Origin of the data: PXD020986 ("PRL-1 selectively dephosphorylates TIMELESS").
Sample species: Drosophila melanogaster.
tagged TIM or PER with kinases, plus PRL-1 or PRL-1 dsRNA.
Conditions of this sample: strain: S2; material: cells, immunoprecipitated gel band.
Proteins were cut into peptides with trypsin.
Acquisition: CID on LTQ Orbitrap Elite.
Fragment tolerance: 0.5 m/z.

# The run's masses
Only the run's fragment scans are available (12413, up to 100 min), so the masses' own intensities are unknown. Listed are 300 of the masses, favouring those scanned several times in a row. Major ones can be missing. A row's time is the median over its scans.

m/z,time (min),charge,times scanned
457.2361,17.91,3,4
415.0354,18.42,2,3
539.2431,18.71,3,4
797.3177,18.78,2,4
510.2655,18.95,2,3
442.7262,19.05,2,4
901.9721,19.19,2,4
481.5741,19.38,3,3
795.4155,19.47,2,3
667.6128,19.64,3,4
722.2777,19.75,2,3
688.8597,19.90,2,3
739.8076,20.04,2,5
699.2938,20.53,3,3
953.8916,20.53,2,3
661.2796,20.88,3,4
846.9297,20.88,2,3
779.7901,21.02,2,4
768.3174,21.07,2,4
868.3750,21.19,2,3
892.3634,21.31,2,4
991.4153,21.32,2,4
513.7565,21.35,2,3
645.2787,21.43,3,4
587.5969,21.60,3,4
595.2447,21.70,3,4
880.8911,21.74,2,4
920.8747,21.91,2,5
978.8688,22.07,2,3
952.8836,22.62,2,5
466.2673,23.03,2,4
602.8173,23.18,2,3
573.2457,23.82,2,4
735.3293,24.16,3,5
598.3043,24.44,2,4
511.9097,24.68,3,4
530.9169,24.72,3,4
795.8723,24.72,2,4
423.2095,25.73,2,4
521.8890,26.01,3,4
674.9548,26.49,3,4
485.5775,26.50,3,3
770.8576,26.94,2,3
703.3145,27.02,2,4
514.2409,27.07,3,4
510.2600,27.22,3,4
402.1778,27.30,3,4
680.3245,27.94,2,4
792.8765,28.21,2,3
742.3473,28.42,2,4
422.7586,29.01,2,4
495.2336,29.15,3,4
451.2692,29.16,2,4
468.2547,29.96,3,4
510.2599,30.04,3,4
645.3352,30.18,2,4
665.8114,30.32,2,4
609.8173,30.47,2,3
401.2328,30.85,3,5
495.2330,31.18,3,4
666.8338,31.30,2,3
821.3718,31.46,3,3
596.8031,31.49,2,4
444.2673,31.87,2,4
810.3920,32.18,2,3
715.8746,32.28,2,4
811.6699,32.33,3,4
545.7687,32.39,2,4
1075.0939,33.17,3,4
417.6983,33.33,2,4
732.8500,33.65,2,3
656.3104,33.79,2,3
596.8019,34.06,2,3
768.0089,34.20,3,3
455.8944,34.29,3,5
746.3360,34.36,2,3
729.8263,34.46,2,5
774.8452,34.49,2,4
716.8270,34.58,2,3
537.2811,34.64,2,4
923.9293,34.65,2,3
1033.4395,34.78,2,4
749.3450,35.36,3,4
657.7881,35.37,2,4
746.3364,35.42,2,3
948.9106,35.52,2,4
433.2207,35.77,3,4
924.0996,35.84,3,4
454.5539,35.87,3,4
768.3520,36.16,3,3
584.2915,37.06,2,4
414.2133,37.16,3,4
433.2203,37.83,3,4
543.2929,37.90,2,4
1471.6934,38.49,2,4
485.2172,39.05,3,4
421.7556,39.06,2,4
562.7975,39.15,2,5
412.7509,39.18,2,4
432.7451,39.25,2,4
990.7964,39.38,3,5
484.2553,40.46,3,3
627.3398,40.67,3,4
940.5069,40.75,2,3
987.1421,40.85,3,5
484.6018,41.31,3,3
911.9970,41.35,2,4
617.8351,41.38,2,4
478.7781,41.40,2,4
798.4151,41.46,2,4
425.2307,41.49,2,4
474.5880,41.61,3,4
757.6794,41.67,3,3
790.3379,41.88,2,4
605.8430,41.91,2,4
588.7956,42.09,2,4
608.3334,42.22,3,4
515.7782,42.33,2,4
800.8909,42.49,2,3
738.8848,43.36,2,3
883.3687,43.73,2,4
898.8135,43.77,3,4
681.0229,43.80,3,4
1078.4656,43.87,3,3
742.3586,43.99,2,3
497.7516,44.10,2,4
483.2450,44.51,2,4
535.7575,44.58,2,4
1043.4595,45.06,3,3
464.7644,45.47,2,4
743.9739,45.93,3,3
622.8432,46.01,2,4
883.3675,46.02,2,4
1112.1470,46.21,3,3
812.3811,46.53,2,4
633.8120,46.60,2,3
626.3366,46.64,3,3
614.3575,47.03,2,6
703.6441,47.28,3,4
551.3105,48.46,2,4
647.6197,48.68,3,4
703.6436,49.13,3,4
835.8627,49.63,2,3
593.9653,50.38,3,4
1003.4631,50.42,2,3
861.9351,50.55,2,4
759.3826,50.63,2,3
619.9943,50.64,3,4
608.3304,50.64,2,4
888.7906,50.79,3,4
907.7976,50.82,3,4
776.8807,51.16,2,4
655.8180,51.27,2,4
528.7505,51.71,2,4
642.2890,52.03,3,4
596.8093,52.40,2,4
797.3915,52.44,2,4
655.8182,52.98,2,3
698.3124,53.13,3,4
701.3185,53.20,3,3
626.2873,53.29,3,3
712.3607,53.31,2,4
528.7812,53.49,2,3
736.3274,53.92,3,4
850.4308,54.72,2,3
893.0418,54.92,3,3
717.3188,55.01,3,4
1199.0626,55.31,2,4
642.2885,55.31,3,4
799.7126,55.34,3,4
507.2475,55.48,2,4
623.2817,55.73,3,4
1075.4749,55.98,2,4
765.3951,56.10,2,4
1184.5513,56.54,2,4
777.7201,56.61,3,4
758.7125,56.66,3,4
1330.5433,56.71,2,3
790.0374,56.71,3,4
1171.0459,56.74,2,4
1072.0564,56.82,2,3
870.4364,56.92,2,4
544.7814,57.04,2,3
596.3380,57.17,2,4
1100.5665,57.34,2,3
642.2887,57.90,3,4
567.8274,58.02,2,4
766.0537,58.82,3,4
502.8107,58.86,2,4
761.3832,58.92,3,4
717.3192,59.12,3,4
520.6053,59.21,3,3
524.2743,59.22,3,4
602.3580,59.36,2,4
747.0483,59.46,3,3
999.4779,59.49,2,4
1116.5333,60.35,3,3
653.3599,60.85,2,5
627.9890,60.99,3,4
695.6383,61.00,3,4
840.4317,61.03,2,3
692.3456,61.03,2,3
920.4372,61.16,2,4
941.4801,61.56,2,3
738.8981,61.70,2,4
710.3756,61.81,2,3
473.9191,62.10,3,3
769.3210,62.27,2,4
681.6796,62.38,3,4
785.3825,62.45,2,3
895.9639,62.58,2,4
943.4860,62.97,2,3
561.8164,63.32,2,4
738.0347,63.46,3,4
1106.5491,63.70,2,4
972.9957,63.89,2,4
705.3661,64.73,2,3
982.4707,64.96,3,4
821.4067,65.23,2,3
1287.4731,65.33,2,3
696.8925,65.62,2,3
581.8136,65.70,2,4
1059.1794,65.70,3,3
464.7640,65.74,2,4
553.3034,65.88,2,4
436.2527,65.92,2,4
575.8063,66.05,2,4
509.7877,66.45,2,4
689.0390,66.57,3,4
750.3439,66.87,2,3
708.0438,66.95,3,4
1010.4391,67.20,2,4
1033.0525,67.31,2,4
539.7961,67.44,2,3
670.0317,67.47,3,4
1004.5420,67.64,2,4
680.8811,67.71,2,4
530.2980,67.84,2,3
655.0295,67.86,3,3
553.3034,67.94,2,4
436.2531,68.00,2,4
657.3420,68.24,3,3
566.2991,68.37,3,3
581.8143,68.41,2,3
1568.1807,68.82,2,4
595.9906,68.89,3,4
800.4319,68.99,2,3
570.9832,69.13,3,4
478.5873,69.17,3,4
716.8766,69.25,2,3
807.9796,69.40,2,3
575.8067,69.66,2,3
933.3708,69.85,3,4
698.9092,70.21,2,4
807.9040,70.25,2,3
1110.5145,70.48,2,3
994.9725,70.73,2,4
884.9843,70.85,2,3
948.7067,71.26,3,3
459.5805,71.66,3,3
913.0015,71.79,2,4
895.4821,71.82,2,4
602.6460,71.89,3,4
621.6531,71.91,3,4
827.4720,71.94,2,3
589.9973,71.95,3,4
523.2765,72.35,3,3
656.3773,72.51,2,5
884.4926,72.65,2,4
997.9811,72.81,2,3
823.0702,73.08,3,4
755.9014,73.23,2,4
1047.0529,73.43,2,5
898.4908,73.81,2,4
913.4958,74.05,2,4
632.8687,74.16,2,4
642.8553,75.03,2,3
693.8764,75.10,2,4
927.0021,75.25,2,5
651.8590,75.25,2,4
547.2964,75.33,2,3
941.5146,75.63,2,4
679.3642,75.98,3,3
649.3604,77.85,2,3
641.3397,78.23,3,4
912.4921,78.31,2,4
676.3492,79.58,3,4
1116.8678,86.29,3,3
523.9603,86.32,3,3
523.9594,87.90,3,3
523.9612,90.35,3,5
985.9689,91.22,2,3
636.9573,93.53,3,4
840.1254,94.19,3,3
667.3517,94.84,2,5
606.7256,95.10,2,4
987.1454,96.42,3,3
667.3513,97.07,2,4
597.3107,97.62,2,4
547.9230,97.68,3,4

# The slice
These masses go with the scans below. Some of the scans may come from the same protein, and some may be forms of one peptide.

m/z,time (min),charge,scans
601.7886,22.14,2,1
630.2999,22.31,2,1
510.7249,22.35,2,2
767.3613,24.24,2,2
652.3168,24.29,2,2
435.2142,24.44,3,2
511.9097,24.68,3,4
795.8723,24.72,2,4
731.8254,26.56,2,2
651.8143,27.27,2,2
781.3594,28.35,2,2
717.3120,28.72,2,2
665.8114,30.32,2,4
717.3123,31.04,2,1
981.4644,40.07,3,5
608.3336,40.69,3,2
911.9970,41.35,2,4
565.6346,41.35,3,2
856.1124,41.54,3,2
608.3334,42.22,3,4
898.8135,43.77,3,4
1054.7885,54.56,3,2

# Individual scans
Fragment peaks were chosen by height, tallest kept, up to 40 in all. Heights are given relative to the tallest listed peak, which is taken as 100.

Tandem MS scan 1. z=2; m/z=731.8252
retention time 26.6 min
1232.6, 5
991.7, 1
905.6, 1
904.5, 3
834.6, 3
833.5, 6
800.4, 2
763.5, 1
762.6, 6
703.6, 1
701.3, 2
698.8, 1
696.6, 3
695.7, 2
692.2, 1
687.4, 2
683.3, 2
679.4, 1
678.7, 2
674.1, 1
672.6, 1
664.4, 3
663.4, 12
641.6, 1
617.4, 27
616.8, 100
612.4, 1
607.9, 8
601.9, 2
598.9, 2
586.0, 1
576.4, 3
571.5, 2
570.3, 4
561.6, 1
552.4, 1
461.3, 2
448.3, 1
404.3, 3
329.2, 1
Proposed sequence: TEPGSSAAVSD(+57.02)PC(+57.02)K
P(correct): 0.70
From: Period circadian protein (per, P07663), if the peptide is right
Assignments: {"404.3": "y3", "576.4": "y4", "607.9": "y12-18^2+", "616.8": "y12^2+", "663.4": "y5", "664.4": "y5 M+1", "701.3": "b8", "762.6": "y6", "763.5": "y6 M+1", "833.5": "y7", "834.6": "y7 M+1", "904.5": "y8", "905.6": "y8 M+1", "1232.6": "y12"}

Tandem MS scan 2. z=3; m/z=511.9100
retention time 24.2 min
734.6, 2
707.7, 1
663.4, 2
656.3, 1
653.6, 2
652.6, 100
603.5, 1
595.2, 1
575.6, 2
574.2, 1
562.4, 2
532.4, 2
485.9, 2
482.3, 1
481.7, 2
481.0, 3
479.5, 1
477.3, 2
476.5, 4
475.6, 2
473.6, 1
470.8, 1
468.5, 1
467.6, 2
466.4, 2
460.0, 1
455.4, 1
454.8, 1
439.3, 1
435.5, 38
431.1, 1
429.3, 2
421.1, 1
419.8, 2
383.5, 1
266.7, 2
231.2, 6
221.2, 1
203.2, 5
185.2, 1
Proposed sequence: TEPGSSAAVSDPC(+57.02)KK
P(correct): 0.90
From: Period circadian protein (per, P07663)
Assignments: {"203.2": "a2", "231.2": "b2", "266.7": "y4^2+", "435.5": "y3", "575.6": "y11^2+", "652.6": "y13^2+", "734.6": "y6"}

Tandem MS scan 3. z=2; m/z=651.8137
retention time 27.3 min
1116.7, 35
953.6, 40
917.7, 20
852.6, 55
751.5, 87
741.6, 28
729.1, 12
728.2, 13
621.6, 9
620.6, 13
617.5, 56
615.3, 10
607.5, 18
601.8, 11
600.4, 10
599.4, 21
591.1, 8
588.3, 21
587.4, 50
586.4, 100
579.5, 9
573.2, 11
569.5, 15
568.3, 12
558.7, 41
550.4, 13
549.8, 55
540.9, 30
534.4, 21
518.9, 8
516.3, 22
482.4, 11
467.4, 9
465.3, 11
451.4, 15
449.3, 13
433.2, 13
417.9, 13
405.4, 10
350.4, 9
Proposed sequence: SVYTTTPASM(+15.99)TK
P(correct): 0.90
From: Period circadian protein (per, P07663)
Assignments: {"350.4": "b3", "451.4": "b4", "465.3": "y4-17", "482.4": "y4", "534.4": "b5-18", "558.7": "y10^2+", "751.5": "y7", "852.6": "y8", "953.6": "y9", "1116.7": "y10"}

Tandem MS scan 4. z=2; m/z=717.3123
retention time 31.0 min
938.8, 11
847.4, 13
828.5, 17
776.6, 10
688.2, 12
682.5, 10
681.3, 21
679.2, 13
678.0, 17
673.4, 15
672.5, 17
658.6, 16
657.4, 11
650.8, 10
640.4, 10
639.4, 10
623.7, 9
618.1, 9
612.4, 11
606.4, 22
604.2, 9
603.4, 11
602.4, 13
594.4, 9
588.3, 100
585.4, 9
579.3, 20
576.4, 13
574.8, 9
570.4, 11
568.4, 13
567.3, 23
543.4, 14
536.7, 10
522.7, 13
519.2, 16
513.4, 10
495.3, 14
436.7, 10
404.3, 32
Proposed sequence: (+27.99)-TEPGSSAAVSDPC(+57.02)K
P(correct): 0.30
Close rivals: T(+27.99)EPGSSAAVSDPC(+57.02)K - 0.05
From: Period circadian protein (per, P07663), if the peptide is right
Assignments, taking the likeliest candidate: {"404.3": "y3", "519.2": "y4", "588.3": "y12^2+ or y5-18", "606.4": "y5", "640.4": "b7-18", "776.6": "y7", "828.5": "b9", "847.4": "y8"}

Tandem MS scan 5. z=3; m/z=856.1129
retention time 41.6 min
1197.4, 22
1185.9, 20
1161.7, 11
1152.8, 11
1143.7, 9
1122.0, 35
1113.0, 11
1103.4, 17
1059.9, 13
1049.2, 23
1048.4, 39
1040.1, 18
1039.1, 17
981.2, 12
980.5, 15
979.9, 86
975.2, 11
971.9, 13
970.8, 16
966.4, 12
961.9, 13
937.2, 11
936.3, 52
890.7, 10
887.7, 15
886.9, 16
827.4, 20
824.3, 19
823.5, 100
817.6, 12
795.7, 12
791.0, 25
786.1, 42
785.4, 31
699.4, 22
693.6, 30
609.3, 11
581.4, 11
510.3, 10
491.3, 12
Proposed sequence: VPGAFHSVTTPAQVQRPSSQSASVK
P(correct): 0.90
From: Period circadian protein (per, P07663)
Assignments: {"491.3": "y5", "609.3": "b6", "785.4": "y15^2+", "791.0": "y23^3+", "823.5": "y24^3+", "890.7": "y9", "936.3": "y18^2+", "979.9": "y19^2+", "1048.4": "y20^2+", "1122.0": "y21^2+", "1185.9": "y23^2+"}

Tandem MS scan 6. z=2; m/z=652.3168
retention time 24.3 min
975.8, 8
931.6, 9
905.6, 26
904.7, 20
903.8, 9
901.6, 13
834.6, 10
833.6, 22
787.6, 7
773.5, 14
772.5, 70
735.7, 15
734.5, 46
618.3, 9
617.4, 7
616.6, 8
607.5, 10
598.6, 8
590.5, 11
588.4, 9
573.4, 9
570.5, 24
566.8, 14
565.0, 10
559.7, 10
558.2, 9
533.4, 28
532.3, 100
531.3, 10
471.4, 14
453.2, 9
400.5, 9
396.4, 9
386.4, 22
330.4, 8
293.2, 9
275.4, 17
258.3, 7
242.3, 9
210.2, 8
Proposed sequence: PGSSAAVSDPC(+57.02)KK
P(correct): 0.99
From: Period circadian protein (per, P07663)
Assignments: {"242.3": "b3", "258.3": "y2-17", "275.4": "y2", "471.4": "b6", "532.3": "y4", "533.4": "y4 M+1", "570.5": "b7", "734.5": "y6", "772.5": "b9", "773.5": "b9 M+1", "833.6": "y7", "834.6": "y7 M+1", "904.7": "y8", "975.8": "y9"}

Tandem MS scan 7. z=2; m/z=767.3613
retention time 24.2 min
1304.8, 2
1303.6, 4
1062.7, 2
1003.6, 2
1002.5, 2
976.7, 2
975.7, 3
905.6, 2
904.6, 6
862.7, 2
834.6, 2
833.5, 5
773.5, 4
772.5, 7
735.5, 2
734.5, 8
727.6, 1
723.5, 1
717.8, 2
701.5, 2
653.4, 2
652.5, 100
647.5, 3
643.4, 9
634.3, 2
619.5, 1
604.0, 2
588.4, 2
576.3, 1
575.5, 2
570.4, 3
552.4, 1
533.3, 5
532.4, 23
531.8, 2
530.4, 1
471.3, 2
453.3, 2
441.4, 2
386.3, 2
Same neutral mass as scan 2, at another charge and at about the same time. Recurring here: scan 2's y6, y11^2+ and y13^2+.
Proposed sequence: TEPGSSAAVSDPC(+57.02)KK
P(correct): 0.99
From: Period circadian protein (per, P07663)
Assignments: {"532.4": "y4", "533.3": "y4 M+1", "575.5": "y11^2+", "643.4": "y13-18^2+", "647.5": "y5", "652.5": "y13^2+", "734.5": "y6", "735.5": "y6 M+1", "772.5": "a9", "833.5": "y7", "834.6": "y7 M+1", "904.6": "y8", "905.6": "y8 M+1", "975.7": "y9", "976.7": "y9 M+1", "1002.5": "b11", "1003.6": "b11 M+1", "1303.6": "y13"}

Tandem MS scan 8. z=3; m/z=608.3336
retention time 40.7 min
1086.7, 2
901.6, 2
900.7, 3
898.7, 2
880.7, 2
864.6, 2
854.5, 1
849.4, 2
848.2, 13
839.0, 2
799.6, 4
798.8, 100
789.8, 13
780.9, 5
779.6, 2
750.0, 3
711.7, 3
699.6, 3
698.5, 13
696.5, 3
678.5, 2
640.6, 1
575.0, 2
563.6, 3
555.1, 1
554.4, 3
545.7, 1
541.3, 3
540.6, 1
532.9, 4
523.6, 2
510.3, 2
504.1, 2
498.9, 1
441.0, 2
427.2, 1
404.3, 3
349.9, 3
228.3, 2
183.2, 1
Proposed sequence: KVPGAFHSVTTPAQVQR
P(correct): 0.99
From: Period circadian protein (per, P07663)
Assignments: {"349.9": "y6^2+", "532.9": "y15^3+", "554.4": "b11-18^2+", "563.6": "b11^2+", "698.5": "y6", "699.6": "y6 M+1", "711.7": "b14^2+", "750.0": "y14^2+", "789.8": "y15-18^2+", "798.8": "y15^2+", "848.2": "y16^2+", "900.7": "y8", "901.6": "y8 M+1", "1086.7": "y10"}

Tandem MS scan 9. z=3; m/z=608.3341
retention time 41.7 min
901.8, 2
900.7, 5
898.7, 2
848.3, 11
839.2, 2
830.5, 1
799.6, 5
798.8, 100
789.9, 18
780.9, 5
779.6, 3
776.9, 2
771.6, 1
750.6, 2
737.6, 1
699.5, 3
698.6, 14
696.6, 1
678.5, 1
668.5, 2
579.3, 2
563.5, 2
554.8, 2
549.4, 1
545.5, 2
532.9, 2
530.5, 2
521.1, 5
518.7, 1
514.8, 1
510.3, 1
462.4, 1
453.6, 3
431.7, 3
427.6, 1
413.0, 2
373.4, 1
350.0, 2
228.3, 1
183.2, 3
The same precursor as scan 8. Recurring here: scan 8's b11^2+, y6, y8, y15^2+ and y16^2+.
Proposed sequence: KVPGAFHSVTTPAQVQR
P(correct): 0.99
From: Period circadian protein (per, P07663)
Assignments: {"563.5": "b11^2+", "698.6": "y6", "699.5": "y6 M+1", "789.9": "y15-18^2+", "798.8": "y15^2+", "848.3": "y16^2+", "900.7": "y8", "901.8": "y8 M+1"}

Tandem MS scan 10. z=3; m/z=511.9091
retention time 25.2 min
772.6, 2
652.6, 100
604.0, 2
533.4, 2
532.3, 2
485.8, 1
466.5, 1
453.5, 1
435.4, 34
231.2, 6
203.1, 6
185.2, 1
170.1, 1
Proposed sequence: TEPGSSAAVSDPC(+57.02)KK
P(correct): 0.90
From: Period circadian protein (per, P07663)
Assignments: {"203.1": "a2", "231.2": "b2", "532.3": "y4", "652.6": "y13^2+"}

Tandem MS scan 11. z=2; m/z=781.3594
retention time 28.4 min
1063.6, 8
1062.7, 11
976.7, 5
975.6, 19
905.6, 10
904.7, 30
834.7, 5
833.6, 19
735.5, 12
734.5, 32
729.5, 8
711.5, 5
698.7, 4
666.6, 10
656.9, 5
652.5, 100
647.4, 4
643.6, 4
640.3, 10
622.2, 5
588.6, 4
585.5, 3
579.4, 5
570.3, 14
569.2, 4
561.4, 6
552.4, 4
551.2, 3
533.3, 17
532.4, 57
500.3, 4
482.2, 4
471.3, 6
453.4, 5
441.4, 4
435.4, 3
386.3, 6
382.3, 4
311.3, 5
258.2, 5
Against scan 2, this peptide measures about 28.00 Da heavier. Recurring here: that scan's y3, y6 and y13^2+.
Proposed sequence: (+27.99)-TEPGSSAAVSDPC(+57.02)KK
P(correct): 0.55
Close rivals: T(+27.99)EPGSSAAVSDPC(+57.02)KK - 0.30
From: Period circadian protein (per, P07663)
Assignments, taking the likeliest candidate: {"435.4": "y3", "482.2": "b5-18", "500.3": "b5", "532.4": "y4", "533.3": "y4 M+1", "570.3": "b6-17", "640.3": "b7-18", "647.4": "y5", "652.5": "y13^2+", "711.5": "b8-18", "729.5": "b8", "734.5": "y6", "735.5": "y6 M+1", "833.6": "y7", "834.7": "y7 M+1", "904.7": "y8", "905.6": "y8 M+1", "975.6": "y9", "976.7": "y9 M+1", "1062.7": "y10", "1063.6": "y10 M+1"}

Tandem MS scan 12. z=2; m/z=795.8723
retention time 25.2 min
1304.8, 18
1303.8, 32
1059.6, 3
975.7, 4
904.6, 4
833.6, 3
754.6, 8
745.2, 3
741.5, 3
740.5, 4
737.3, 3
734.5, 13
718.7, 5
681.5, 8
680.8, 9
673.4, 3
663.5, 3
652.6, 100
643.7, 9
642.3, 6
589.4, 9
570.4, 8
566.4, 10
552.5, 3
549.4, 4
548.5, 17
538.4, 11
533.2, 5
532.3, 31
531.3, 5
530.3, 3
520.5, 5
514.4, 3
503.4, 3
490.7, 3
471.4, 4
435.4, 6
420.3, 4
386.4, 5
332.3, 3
Against scan 2, the neutral mass is about 57.02 Da heavier. Shared peaks include scan 2's y3, y6 and y13^2+.
Proposed sequence: TE(+57.02)PGSSAAVSDPC(+57.02)KK
P(correct): 0.55
Close rivals: (+57.02)-TEPGSSAAVSDPC(+57.02)KK - 0.20
From: Period circadian protein (per, P07663), if the peptide is right
Assignments, taking the likeliest candidate: {"435.4": "y3", "514.4": "y4-18", "532.3": "y4", "533.2": "y4 M+1", "566.4": "y11-18^2+", "643.7": "y13-18^2+", "652.6": "y13^2+", "734.5": "y6", "740.5": "b8-18", "833.6": "y7", "904.6": "y8", "975.7": "y9", "1059.6": "b11", "1303.8": "y13", "1304.8": "y13 M+1"}

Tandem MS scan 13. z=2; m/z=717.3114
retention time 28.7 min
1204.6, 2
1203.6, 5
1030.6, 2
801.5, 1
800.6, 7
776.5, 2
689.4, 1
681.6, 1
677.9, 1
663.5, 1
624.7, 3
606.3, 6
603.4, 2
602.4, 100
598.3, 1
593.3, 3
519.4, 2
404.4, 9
Proposed sequence: TEPGSS(+27.99)AAVSDPC(+57.02)K
P(correct): 0.20
Close rivals: TEPGS(+27.99)SAAVSDPC(+57.02)K - 0.20
From: Period circadian protein (per, P07663), if the peptide is right
Assignments, taking the likeliest candidate: {"404.4": "y3", "519.4": "y4", "593.3": "y12-18^2+", "602.4": "y12^2+", "606.3": "y5", "800.6": "a9", "1030.6": "b11", "1203.6": "y12", "1204.6": "y12 M+1"}

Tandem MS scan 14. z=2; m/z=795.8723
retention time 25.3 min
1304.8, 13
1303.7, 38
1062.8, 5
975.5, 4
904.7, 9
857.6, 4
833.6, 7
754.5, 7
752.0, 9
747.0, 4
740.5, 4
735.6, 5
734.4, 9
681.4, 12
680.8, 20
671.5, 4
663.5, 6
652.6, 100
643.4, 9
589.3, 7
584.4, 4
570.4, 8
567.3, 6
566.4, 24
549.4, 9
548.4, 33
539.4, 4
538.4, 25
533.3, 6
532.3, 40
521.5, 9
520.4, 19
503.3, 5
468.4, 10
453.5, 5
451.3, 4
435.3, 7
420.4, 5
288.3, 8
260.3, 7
Proposed sequence: TE(+57.02)PGSSAAVSDPC(+57.02)KK
P(correct): 0.45
Close rivals: (+57.02)-TEPGSSAAVSDPC(+57.02)KK - 0.25
From: Period circadian protein (per, P07663), if the peptide is right
Assignments, taking the likeliest candidate: {"260.3": "a2", "288.3": "b2", "435.3": "y3", "532.3": "y4", "533.3": "y4 M+1", "566.4": "y11-18^2+", "643.4": "y13-18^2+", "652.6": "y13^2+", "734.4": "y6", "735.6": "y6 M+1", "740.5": "b8-18", "833.6": "y7", "857.6": "b9", "904.7": "y8", "975.5": "y9", "1062.8": "y10", "1303.7": "y13", "1304.8": "y13 M+1"}

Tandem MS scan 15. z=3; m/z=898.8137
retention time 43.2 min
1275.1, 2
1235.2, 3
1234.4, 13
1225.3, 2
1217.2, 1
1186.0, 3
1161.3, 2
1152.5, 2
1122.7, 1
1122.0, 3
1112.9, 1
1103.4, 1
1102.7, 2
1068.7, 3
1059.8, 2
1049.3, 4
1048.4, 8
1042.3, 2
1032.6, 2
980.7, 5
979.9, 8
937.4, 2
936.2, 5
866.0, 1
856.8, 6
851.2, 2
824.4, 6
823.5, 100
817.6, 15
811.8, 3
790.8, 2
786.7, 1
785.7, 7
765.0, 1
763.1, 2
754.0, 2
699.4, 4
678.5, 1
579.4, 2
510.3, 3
Relative to scan 5, this peptide measures about 128.10 Da heavier. Recurring here: scan 5's y15^2+, y18^2+, y19^2+, y20^2+ and y24^3+.
Proposed sequence: KVPGAFHSVTTPAQVQRPSSQSASVK
P(correct): 0.90
From: Period circadian protein (per, P07663)
Assignments: {"785.7": "y15^2+", "823.5": "y24^3+", "936.2": "y18^2+", "979.9": "y19^2+", "1048.4": "y20^2+", "1102.7": "b21^2+", "1234.4": "y24^2+"}

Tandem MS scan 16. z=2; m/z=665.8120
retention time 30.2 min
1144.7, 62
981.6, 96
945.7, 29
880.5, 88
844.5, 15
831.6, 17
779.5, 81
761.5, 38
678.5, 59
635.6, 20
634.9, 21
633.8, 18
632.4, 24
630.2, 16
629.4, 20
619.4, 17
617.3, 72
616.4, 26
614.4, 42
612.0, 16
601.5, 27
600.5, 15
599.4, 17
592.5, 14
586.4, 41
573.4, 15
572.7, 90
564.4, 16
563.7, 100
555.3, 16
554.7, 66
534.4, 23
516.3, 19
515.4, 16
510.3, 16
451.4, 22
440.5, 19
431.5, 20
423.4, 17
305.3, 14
Relative to scan 3, the neutral mass is about 28.00 Da heavier. Shared peaks include that scan's b4. Moved by the same mass: scan 3's y4 to 510.3, y7 to 779.5, y8 to 880.5, y9 to 981.6, y10 to 1144.7.
Proposed sequence: SVYTTTPASM(+15.99)T(+27.99)K
P(correct): 0.50
Close rivals: SVYTTTPAS(+27.99)M(+15.99)TK - 0.40
From: Period circadian protein (per, P07663)
Assignments, taking the likeliest candidate: {"423.4": "y3 or a4", "451.4": "b4", "510.3": "y4", "534.4": "b5-18", "564.4": "y5-17", "572.7": "y10^2+", "678.5": "y6", "779.5": "y7", "880.5": "y8", "981.6": "y9", "1144.7": "y10"}

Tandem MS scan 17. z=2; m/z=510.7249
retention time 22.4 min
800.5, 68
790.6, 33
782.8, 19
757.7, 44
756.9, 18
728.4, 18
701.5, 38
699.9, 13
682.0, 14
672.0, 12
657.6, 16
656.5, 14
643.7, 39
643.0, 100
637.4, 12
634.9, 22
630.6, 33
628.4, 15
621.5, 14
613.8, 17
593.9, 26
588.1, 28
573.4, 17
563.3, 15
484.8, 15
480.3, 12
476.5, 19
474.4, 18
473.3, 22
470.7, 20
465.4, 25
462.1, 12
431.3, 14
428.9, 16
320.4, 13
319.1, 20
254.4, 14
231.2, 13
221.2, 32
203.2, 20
Proposed sequence: TEPGSSAAVSD
P(correct): 0.95
From: Period circadian protein (per, P07663)
Assignments: {"203.2": "a2 or y2-18", "221.2": "y2", "231.2": "b2", "701.5": "b8", "790.6": "y9", "800.5": "b9"}

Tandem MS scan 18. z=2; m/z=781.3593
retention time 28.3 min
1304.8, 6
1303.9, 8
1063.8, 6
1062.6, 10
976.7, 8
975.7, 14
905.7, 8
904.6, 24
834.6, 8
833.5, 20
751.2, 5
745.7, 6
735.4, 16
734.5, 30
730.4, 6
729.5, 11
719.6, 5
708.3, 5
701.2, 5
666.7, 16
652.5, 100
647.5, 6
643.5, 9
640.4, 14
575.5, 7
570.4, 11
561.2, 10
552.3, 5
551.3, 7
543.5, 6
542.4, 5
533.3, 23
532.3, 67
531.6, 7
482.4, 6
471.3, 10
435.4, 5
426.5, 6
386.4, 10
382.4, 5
Relative to scan 2, this peptide measures about 28.00 Da heavier. Shared peaks include that scan's y3, y6, y11^2+ and y13^2+.
Proposed sequence: (+27.99)-TEPGSSAAVSDPC(+57.02)KK
P(correct): 0.55
Close rivals: T(+27.99)EPGSSAAVSDPC(+57.02)KK - 0.30
From: Period circadian protein (per, P07663)
Assignments, taking the likeliest candidate: {"435.4": "y3", "482.4": "b5-18", "532.3": "y4", "533.3": "y4 M+1", "570.4": "b6-17", "575.5": "y11^2+", "640.4": "b7-18", "643.5": "y13-18^2+", "647.5": "y5", "652.5": "y13^2+", "729.5": "b8", "730.4": "b8 M+1", "734.5": "y6", "735.4": "y6 M+1", "833.5": "y7", "834.6": "y7 M+1", "904.6": "y8", "905.7": "y8 M+1", "975.7": "y9", "976.7": "y9 M+1", "1062.6": "y10", "1063.8": "y10 M+1"}

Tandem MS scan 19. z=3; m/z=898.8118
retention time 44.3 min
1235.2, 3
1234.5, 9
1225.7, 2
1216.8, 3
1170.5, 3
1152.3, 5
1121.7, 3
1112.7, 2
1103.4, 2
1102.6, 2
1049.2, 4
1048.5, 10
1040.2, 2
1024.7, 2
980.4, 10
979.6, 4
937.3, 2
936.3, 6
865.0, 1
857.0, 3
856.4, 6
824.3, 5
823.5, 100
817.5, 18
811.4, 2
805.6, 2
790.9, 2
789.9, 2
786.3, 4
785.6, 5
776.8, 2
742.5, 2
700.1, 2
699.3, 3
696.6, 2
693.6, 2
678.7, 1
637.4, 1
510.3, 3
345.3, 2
The same precursor as scan 15. Recurring here: scan 15's b21^2+, y15^2+, y18^2+, y19^2+, y20^2+, y24^2+ and y24^3+.
Proposed sequence: KVPGAFHSVTTPAQVQRPSSQSASVK
P(correct): 0.90
From: Period circadian protein (per, P07663)
Assignments: {"699.3": "y20^3+", "785.6": "y15^2+", "817.5": "b24^3+ or y24-18^3+", "823.5": "y24^3+", "856.4": "y25^3+", "936.3": "y18^2+", "979.6": "y19^2+", "1048.5": "y20^2+", "1102.6": "b21^2+", "1112.7": "y21-18^2+", "1121.7": "y21^2+", "1234.5": "y24^2+"}

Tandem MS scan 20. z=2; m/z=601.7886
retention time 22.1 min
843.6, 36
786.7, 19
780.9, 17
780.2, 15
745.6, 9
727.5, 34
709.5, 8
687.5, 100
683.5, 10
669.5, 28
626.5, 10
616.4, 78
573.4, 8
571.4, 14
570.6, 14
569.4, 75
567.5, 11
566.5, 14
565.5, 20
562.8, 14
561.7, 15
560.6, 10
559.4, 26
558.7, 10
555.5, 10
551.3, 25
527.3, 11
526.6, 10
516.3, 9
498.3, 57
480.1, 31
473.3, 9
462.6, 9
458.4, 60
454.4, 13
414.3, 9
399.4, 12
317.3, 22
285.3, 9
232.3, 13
Proposed sequence: GGSGTGVAGTPEGR
P(correct): 0.99
From: Period circadian protein (per, P07663)
Assignments: {"232.3": "y2", "399.4": "b6-18", "458.4": "y4", "498.3": "b7-18", "516.3": "b7", "559.4": "y5", "569.4": "b8-18", "573.4": "y13^2+", "616.4": "y6", "626.5": "b9-18", "669.5": "y7-18", "687.5": "y7", "727.5": "b10-18", "745.6": "b10", "786.7": "y8", "843.6": "y9"}

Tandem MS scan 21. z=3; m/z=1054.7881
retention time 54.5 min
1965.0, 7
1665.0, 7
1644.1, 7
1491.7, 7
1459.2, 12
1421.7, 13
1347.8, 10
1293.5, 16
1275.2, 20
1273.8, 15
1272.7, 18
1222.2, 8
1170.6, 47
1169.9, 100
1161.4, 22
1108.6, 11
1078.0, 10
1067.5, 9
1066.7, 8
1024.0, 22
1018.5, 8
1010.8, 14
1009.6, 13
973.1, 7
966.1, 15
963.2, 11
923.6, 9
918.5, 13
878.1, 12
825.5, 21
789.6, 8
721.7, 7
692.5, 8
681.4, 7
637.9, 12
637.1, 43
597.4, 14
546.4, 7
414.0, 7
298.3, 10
Proposed sequence: EVPDSSPIPSVMGDYNSDPPC(+57.02)SSSNPANNK
P(correct): 0.60
From: Period circadian protein (per, P07663), if the peptide is right
Assignments: {"298.3": "a3", "597.4": "b6-18", "637.1": "y12^2+", "825.5": "b8", "918.5": "y9", "1009.6": "b10", "1108.6": "b11", "1169.9": "y22^2+", "1272.7": "y12", "1273.8": "y12 M+1"}

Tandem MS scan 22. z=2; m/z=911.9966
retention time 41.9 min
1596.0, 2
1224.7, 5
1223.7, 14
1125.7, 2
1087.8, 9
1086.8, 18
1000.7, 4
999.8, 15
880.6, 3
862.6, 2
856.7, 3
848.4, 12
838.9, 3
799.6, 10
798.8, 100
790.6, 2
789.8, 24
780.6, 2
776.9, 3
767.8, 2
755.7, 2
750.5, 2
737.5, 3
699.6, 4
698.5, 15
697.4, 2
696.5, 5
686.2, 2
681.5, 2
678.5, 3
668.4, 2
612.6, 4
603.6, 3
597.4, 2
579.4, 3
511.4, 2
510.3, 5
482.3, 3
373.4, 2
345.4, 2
The same neutral mass as scan 8, in a different charge state. The peaks in common include that scan's y6, y10, y15^2+ and y16^2+.
Proposed sequence: KVPGAFHSVTTPAQVQR
P(correct): 0.99
From: Period circadian protein (per, P07663)
Assignments: {"612.6": "y11^2+", "681.5": "y6-17", "698.5": "y6", "699.6": "y6 M+1", "737.5": "b7", "789.8": "y15-18^2+", "798.8": "y15^2+", "848.4": "y16^2+", "999.8": "y9", "1000.7": "y9 M+1", "1086.8": "y10", "1087.8": "y10 M+1", "1125.7": "b11", "1223.7": "y11", "1224.7": "y11 M+1", "1596.0": "y15"}

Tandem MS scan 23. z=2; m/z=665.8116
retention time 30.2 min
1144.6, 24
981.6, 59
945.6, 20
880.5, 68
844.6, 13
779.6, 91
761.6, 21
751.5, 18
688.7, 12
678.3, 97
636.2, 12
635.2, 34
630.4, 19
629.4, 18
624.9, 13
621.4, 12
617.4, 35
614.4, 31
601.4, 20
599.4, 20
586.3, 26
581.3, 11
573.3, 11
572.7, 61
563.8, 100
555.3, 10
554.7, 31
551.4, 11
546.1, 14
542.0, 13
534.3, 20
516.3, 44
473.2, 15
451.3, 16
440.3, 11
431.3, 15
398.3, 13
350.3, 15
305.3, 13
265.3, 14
Relative to scan 3, the neutral mass is about 28.00 Da heavier. Recurring here: scan 3's b3 and b4. Moved by the same mass, divided by the ion's charge: scan 3's y7 to 779.6, y8 to 880.5, y9 to 981.6, y10 to 1144.6, y10^2+ to 572.7.
Proposed sequence: SVYTTTPAS(+27.99)M(+15.99)TK
P(correct): 0.55
Close rivals: SVYTTTPASM(+15.99)T(+27.99)K - 0.30
From: Period circadian protein (per, P07663)
Assignments, taking the likeliest candidate: {"350.3": "b3", "451.3": "b4", "534.3": "b5-18", "572.7": "y10^2+", "581.3": "y5", "678.3": "y6", "779.6": "y7", "880.5": "y8", "981.6": "y9", "1144.6": "y10"}

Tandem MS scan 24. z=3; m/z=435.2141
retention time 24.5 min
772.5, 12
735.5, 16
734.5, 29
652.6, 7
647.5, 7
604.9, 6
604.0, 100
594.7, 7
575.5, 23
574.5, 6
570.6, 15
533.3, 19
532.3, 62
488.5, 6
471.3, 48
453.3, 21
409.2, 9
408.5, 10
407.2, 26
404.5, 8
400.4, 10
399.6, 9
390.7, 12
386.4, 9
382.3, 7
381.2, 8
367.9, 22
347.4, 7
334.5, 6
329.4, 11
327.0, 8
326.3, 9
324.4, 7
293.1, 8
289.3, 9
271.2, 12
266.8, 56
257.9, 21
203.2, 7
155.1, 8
Same neutral mass as scan 6, in a different charge state and at about the same time. The peaks in common include scan 6's b6, b9 and y6.
Proposed sequence: PGSSAAVSDPC(+57.02)KK
P(correct): 0.99
From: Period circadian protein (per, P07663)
Assignments: {"155.1": "b2", "266.8": "y4^2+", "324.4": "y5^2+", "329.4": "b4 or b8^2+", "367.9": "y6^2+", "400.4": "b5", "471.3": "b6", "488.5": "y9^2+", "570.6": "b7 or b12-18^2+", "575.5": "y11^2+", "604.0": "y12^2+", "647.5": "y5", "734.5": "y6", "735.5": "y6 M+1", "772.5": "b9"}

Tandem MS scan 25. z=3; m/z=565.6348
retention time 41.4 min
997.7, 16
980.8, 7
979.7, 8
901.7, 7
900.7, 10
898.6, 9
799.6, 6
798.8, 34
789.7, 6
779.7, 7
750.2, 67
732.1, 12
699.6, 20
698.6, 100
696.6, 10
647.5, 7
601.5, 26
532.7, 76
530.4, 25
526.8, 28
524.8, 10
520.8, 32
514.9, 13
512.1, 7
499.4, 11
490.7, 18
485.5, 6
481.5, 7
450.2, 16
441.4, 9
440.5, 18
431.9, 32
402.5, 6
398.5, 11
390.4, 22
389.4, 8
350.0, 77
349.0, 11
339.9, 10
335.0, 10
Relative to scan 22, the neutral mass is about 128.10 Da lighter. The peaks in common include that scan's y6 and y15^2+. Shifted by that mass: scan 22's b11 to 997.7 (b10 here).
Proposed sequence: VPGAFHSVTTPAQVQR
P(correct): 0.99
From: Period circadian protein (per, P07663)
Assignments: {"349.0": "b7^2+", "350.0": "y6^2+", "389.4": "b8-18^2+", "398.5": "b8^2+", "481.5": "y13^3+", "499.4": "b10^2+", "530.4": "y4", "532.7": "y15^3+", "601.5": "y5", "647.5": "b13^2+", "698.6": "y6", "699.6": "y6 M+1", "750.2": "y14^2+", "789.7": "y15-18^2+", "798.8": "y15^2+", "900.7": "y8", "901.7": "y8 M+1", "979.7": "b10-18", "997.7": "b10"}

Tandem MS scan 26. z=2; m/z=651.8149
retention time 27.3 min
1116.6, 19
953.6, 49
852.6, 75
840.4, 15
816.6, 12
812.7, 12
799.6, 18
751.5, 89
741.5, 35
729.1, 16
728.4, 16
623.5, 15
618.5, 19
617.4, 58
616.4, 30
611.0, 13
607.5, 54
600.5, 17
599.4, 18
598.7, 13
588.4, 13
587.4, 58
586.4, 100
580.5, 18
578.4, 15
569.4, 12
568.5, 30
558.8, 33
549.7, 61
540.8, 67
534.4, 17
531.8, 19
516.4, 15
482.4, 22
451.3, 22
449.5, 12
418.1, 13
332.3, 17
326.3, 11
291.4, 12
Same precursor as scan 3 and at about the same time. The peaks in common include that scan's b4, y4, y7, y8, y9, y10 and y10^2+.
Proposed sequence: SVYTTTPASM(+15.99)TK
P(correct): 0.90
From: Period circadian protein (per, P07663)
Assignments: {"332.3": "b3-18", "451.3": "b4", "482.4": "y4", "534.4": "b5-18", "558.8": "y10^2+", "751.5": "y7", "852.6": "y8", "953.6": "y9", "1116.6": "y10"}

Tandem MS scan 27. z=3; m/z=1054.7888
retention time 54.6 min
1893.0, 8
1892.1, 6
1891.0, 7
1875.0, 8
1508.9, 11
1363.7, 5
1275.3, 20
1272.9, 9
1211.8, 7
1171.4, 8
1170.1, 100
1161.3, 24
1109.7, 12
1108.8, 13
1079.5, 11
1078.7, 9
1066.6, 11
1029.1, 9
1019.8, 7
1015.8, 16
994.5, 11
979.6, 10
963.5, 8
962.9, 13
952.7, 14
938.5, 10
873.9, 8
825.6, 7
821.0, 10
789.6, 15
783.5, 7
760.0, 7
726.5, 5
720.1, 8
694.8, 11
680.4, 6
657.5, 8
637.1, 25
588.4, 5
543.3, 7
Proposed sequence: EVPDSSPIPSVMGDYNSDPPC(+57.02)SSSNPANNK
P(correct): 0.90
From: Period circadian protein (per, P07663)
Assignments: {"543.3": "y5", "588.4": "y11^2+", "637.1": "y12^2+", "657.5": "y6", "694.8": "y13^2+", "726.5": "y7-18", "825.6": "b8", "962.9": "y18^2+", "994.5": "b19^2+", "1078.7": "y10", "1108.8": "b11", "1211.8": "a12", "1272.9": "y12", "1891.0": "b18", "1892.1": "b18 M+1"}

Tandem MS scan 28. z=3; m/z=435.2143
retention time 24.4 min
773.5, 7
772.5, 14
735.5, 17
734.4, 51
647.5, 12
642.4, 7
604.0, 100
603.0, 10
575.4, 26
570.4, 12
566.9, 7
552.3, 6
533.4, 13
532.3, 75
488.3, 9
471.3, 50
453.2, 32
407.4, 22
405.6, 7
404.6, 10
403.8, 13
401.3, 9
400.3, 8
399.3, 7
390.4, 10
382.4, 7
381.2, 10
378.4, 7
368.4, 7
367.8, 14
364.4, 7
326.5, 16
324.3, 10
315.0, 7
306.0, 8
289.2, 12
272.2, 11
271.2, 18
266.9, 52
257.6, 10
The same precursor as scan 24 and at about the same time. Shared peaks include scan 24's y4^2+, y5, y5^2+, y6, y6^2+, y9^2+, y11^2+ and y12^2+.
Proposed sequence: PGSSAAVSDPC(+57.02)KK
P(correct): 0.99
From: Period circadian protein (per, P07663)
Assignments: {"266.9": "y4^2+", "324.3": "y5^2+", "367.8": "y6^2+", "400.3": "b5", "471.3": "b6", "488.3": "y9^2+", "552.3": "b7-18", "570.4": "b7", "575.4": "y11^2+", "604.0": "y12^2+", "647.5": "y5", "734.4": "y6", "735.5": "y6 M+1", "772.5": "b9", "773.5": "b9 M+1"}

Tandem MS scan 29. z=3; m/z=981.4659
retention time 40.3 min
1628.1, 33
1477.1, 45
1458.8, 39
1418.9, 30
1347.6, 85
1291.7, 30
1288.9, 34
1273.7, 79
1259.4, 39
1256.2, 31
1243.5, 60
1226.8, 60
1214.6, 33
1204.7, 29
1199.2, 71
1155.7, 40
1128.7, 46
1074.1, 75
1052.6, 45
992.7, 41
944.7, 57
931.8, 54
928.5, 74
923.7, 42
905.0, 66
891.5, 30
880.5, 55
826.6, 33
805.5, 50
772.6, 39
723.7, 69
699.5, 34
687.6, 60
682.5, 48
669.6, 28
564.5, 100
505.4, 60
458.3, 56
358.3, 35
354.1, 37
Proposed sequence: GAAGSAGGAVGTGGVGSGGAGVAGGGGSGTGVAGTPEGR
P(correct): 0.60
From: Period circadian protein (per, P07663), if the peptide is right
Assignments: {"458.3": "y4", "669.6": "y7-18", "687.6": "y7", "699.5": "b10", "772.6": "y19^2+", "944.7": "y10", "1128.7": "b32^2+", "1214.6": "b17", "1243.5": "b35^2+"}

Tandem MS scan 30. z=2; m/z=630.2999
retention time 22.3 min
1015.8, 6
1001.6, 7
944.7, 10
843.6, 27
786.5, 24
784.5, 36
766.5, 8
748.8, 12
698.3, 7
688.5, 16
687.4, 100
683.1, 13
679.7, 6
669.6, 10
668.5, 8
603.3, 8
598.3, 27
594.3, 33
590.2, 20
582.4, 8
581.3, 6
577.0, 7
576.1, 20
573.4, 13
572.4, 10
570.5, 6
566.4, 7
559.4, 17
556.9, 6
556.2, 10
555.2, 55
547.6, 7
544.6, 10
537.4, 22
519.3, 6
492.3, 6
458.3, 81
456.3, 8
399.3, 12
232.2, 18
Relative to scan 20, the neutral mass is about 57.02 Da heavier. Shared peaks include scan 20's y2, y4, y5, y7, y8 and y9. Shifted by that mass: scan 20's b7 to 573.4 (b8 here).
Proposed sequence: GGGSGTGVAGTPEGR
P(correct): 0.99
From: Period circadian protein (per, P07663)
Assignments: {"232.2": "y2", "399.3": "b6-18", "456.3": "b7-18", "458.3": "y4", "492.3": "y11-18^2+", "559.4": "y5", "573.4": "b8", "598.3": "y6-18", "687.4": "y7", "688.5": "y7 M+1", "784.5": "b11-18", "786.5": "y8", "843.6": "y9", "944.7": "y10", "1001.6": "y11"}

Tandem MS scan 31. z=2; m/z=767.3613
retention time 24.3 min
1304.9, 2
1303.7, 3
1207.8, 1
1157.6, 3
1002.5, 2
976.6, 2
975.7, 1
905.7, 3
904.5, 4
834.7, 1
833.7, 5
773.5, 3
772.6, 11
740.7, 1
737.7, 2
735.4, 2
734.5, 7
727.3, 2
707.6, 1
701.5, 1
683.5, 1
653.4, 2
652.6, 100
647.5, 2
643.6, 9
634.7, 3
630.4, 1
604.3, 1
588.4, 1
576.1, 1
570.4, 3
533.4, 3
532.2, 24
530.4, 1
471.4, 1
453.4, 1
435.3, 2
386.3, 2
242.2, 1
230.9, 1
The same precursor as scan 7 and at about the same time. Recurring here: that scan's b11, y6, y7, y8, y13 and y13^2+.
Proposed sequence: TEPGSSAAVSDPC(+57.02)KK
P(correct): 0.99
From: Period circadian protein (per, P07663)
Assignments: {"532.2": "y4 or y10^2+", "643.6": "y13-18^2+", "652.6": "y13^2+", "734.5": "y6", "735.4": "y6 M+1", "772.6": "a9", "833.7": "y7", "834.7": "y7 M+1", "904.5": "y8", "1002.5": "b11", "1303.7": "y13"}

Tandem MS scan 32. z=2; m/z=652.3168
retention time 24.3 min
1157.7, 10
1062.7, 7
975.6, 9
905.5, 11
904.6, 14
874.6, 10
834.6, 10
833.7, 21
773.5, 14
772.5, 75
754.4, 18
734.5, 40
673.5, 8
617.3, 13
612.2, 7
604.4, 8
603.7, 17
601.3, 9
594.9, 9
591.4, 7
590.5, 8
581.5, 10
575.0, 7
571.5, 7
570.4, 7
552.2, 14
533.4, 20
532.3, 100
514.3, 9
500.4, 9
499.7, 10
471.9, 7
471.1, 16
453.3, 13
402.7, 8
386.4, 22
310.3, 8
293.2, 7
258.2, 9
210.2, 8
The same precursor as scan 6 and at about the same time. The peaks in common include scan 6's b6, b7, b9, y4, y6, y7, y8 and y9.
Proposed sequence: PGSSAAVSDPC(+57.02)KK
P(correct): 0.99
From: Period circadian protein (per, P07663)
Assignments: {"453.3": "b6-18", "471.1": "b6", "514.3": "y4-18", "532.3": "y4", "533.4": "y4 M+1", "570.4": "b7", "594.9": "y12-18^2+", "734.5": "y6", "754.4": "b9-18", "772.5": "b9", "773.5": "b9 M+1", "833.7": "y7", "834.6": "y7 M+1", "904.6": "y8", "975.6": "y9", "1062.7": "y10", "1157.7": "b12"}

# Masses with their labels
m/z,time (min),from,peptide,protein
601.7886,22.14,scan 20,GGSGTGVAGTPEGR,per
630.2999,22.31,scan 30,GGGSGTGVAGTPEGR,per
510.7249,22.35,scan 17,TEPGSSAAVSD,per
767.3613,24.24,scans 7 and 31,TEPGSSAAVSDPC(+57.02)KK,per
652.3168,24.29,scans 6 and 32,PGSSAAVSDPC(+57.02)KK,per
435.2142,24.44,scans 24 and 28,PGSSAAVSDPC(+57.02)KK,per
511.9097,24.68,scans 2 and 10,TEPGSSAAVSDPC(+57.02)KK,per
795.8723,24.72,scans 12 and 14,TE(+57.02)PGSSAAVSDPC(+57.02)KK (uncertain),"per, if the peptide is right"
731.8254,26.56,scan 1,TEPGSSAAVSD(+57.02)PC(+57.02)K (uncertain),"per, if the peptide is right"
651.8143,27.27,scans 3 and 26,SVYTTTPASM(+15.99)TK,per
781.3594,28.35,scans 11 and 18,(+27.99)-TEPGSSAAVSDPC(+57.02)KK (site uncertain),per
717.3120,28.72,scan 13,TEPGSS(+27.99)AAVSDPC(+57.02)K (only a guess),"per, if the peptide is right"
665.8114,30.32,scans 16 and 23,SVYTTTPAS(+27.99)M(+15.99)TK (site uncertain),per
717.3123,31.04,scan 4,(+27.99)-TEPGSSAAVSDPC(+57.02)K (only a guess),"per, if the peptide is right"
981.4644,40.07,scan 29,GAAGSAGGAVGTGGVGSGGAGVAGGGGSGTGVAGTPEGR (uncertain),"per, if the peptide is right"
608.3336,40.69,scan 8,KVPGAFHSVTTPAQVQR,per
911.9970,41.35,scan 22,KVPGAFHSVTTPAQVQR,per
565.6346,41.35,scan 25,VPGAFHSVTTPAQVQR,per
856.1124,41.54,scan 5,VPGAFHSVTTPAQVQRPSSQSASVK,per
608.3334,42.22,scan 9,KVPGAFHSVTTPAQVQR,per
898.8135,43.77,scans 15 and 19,KVPGAFHSVTTPAQVQRPSSQSASVK,per
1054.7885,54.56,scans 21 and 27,EVPDSSPIPSVMGDYNSDPPC(+57.02)SSSNPANNK,per

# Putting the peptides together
- Scans 2, 3, 5, 6, 7, 8, 9, 10, 11, 15, 16, 17, 18, 19, 20, 22, 23, 24, 25, 26, 27, 28, 30, 31 and 32: 11 peptides of Period circadian protein (per, P07663). These scans cover residues 873-887 and 1072-1154 of its 1224 residues. Scans 1, 4, 12, 13, 14, 21 and 29 may belong here too.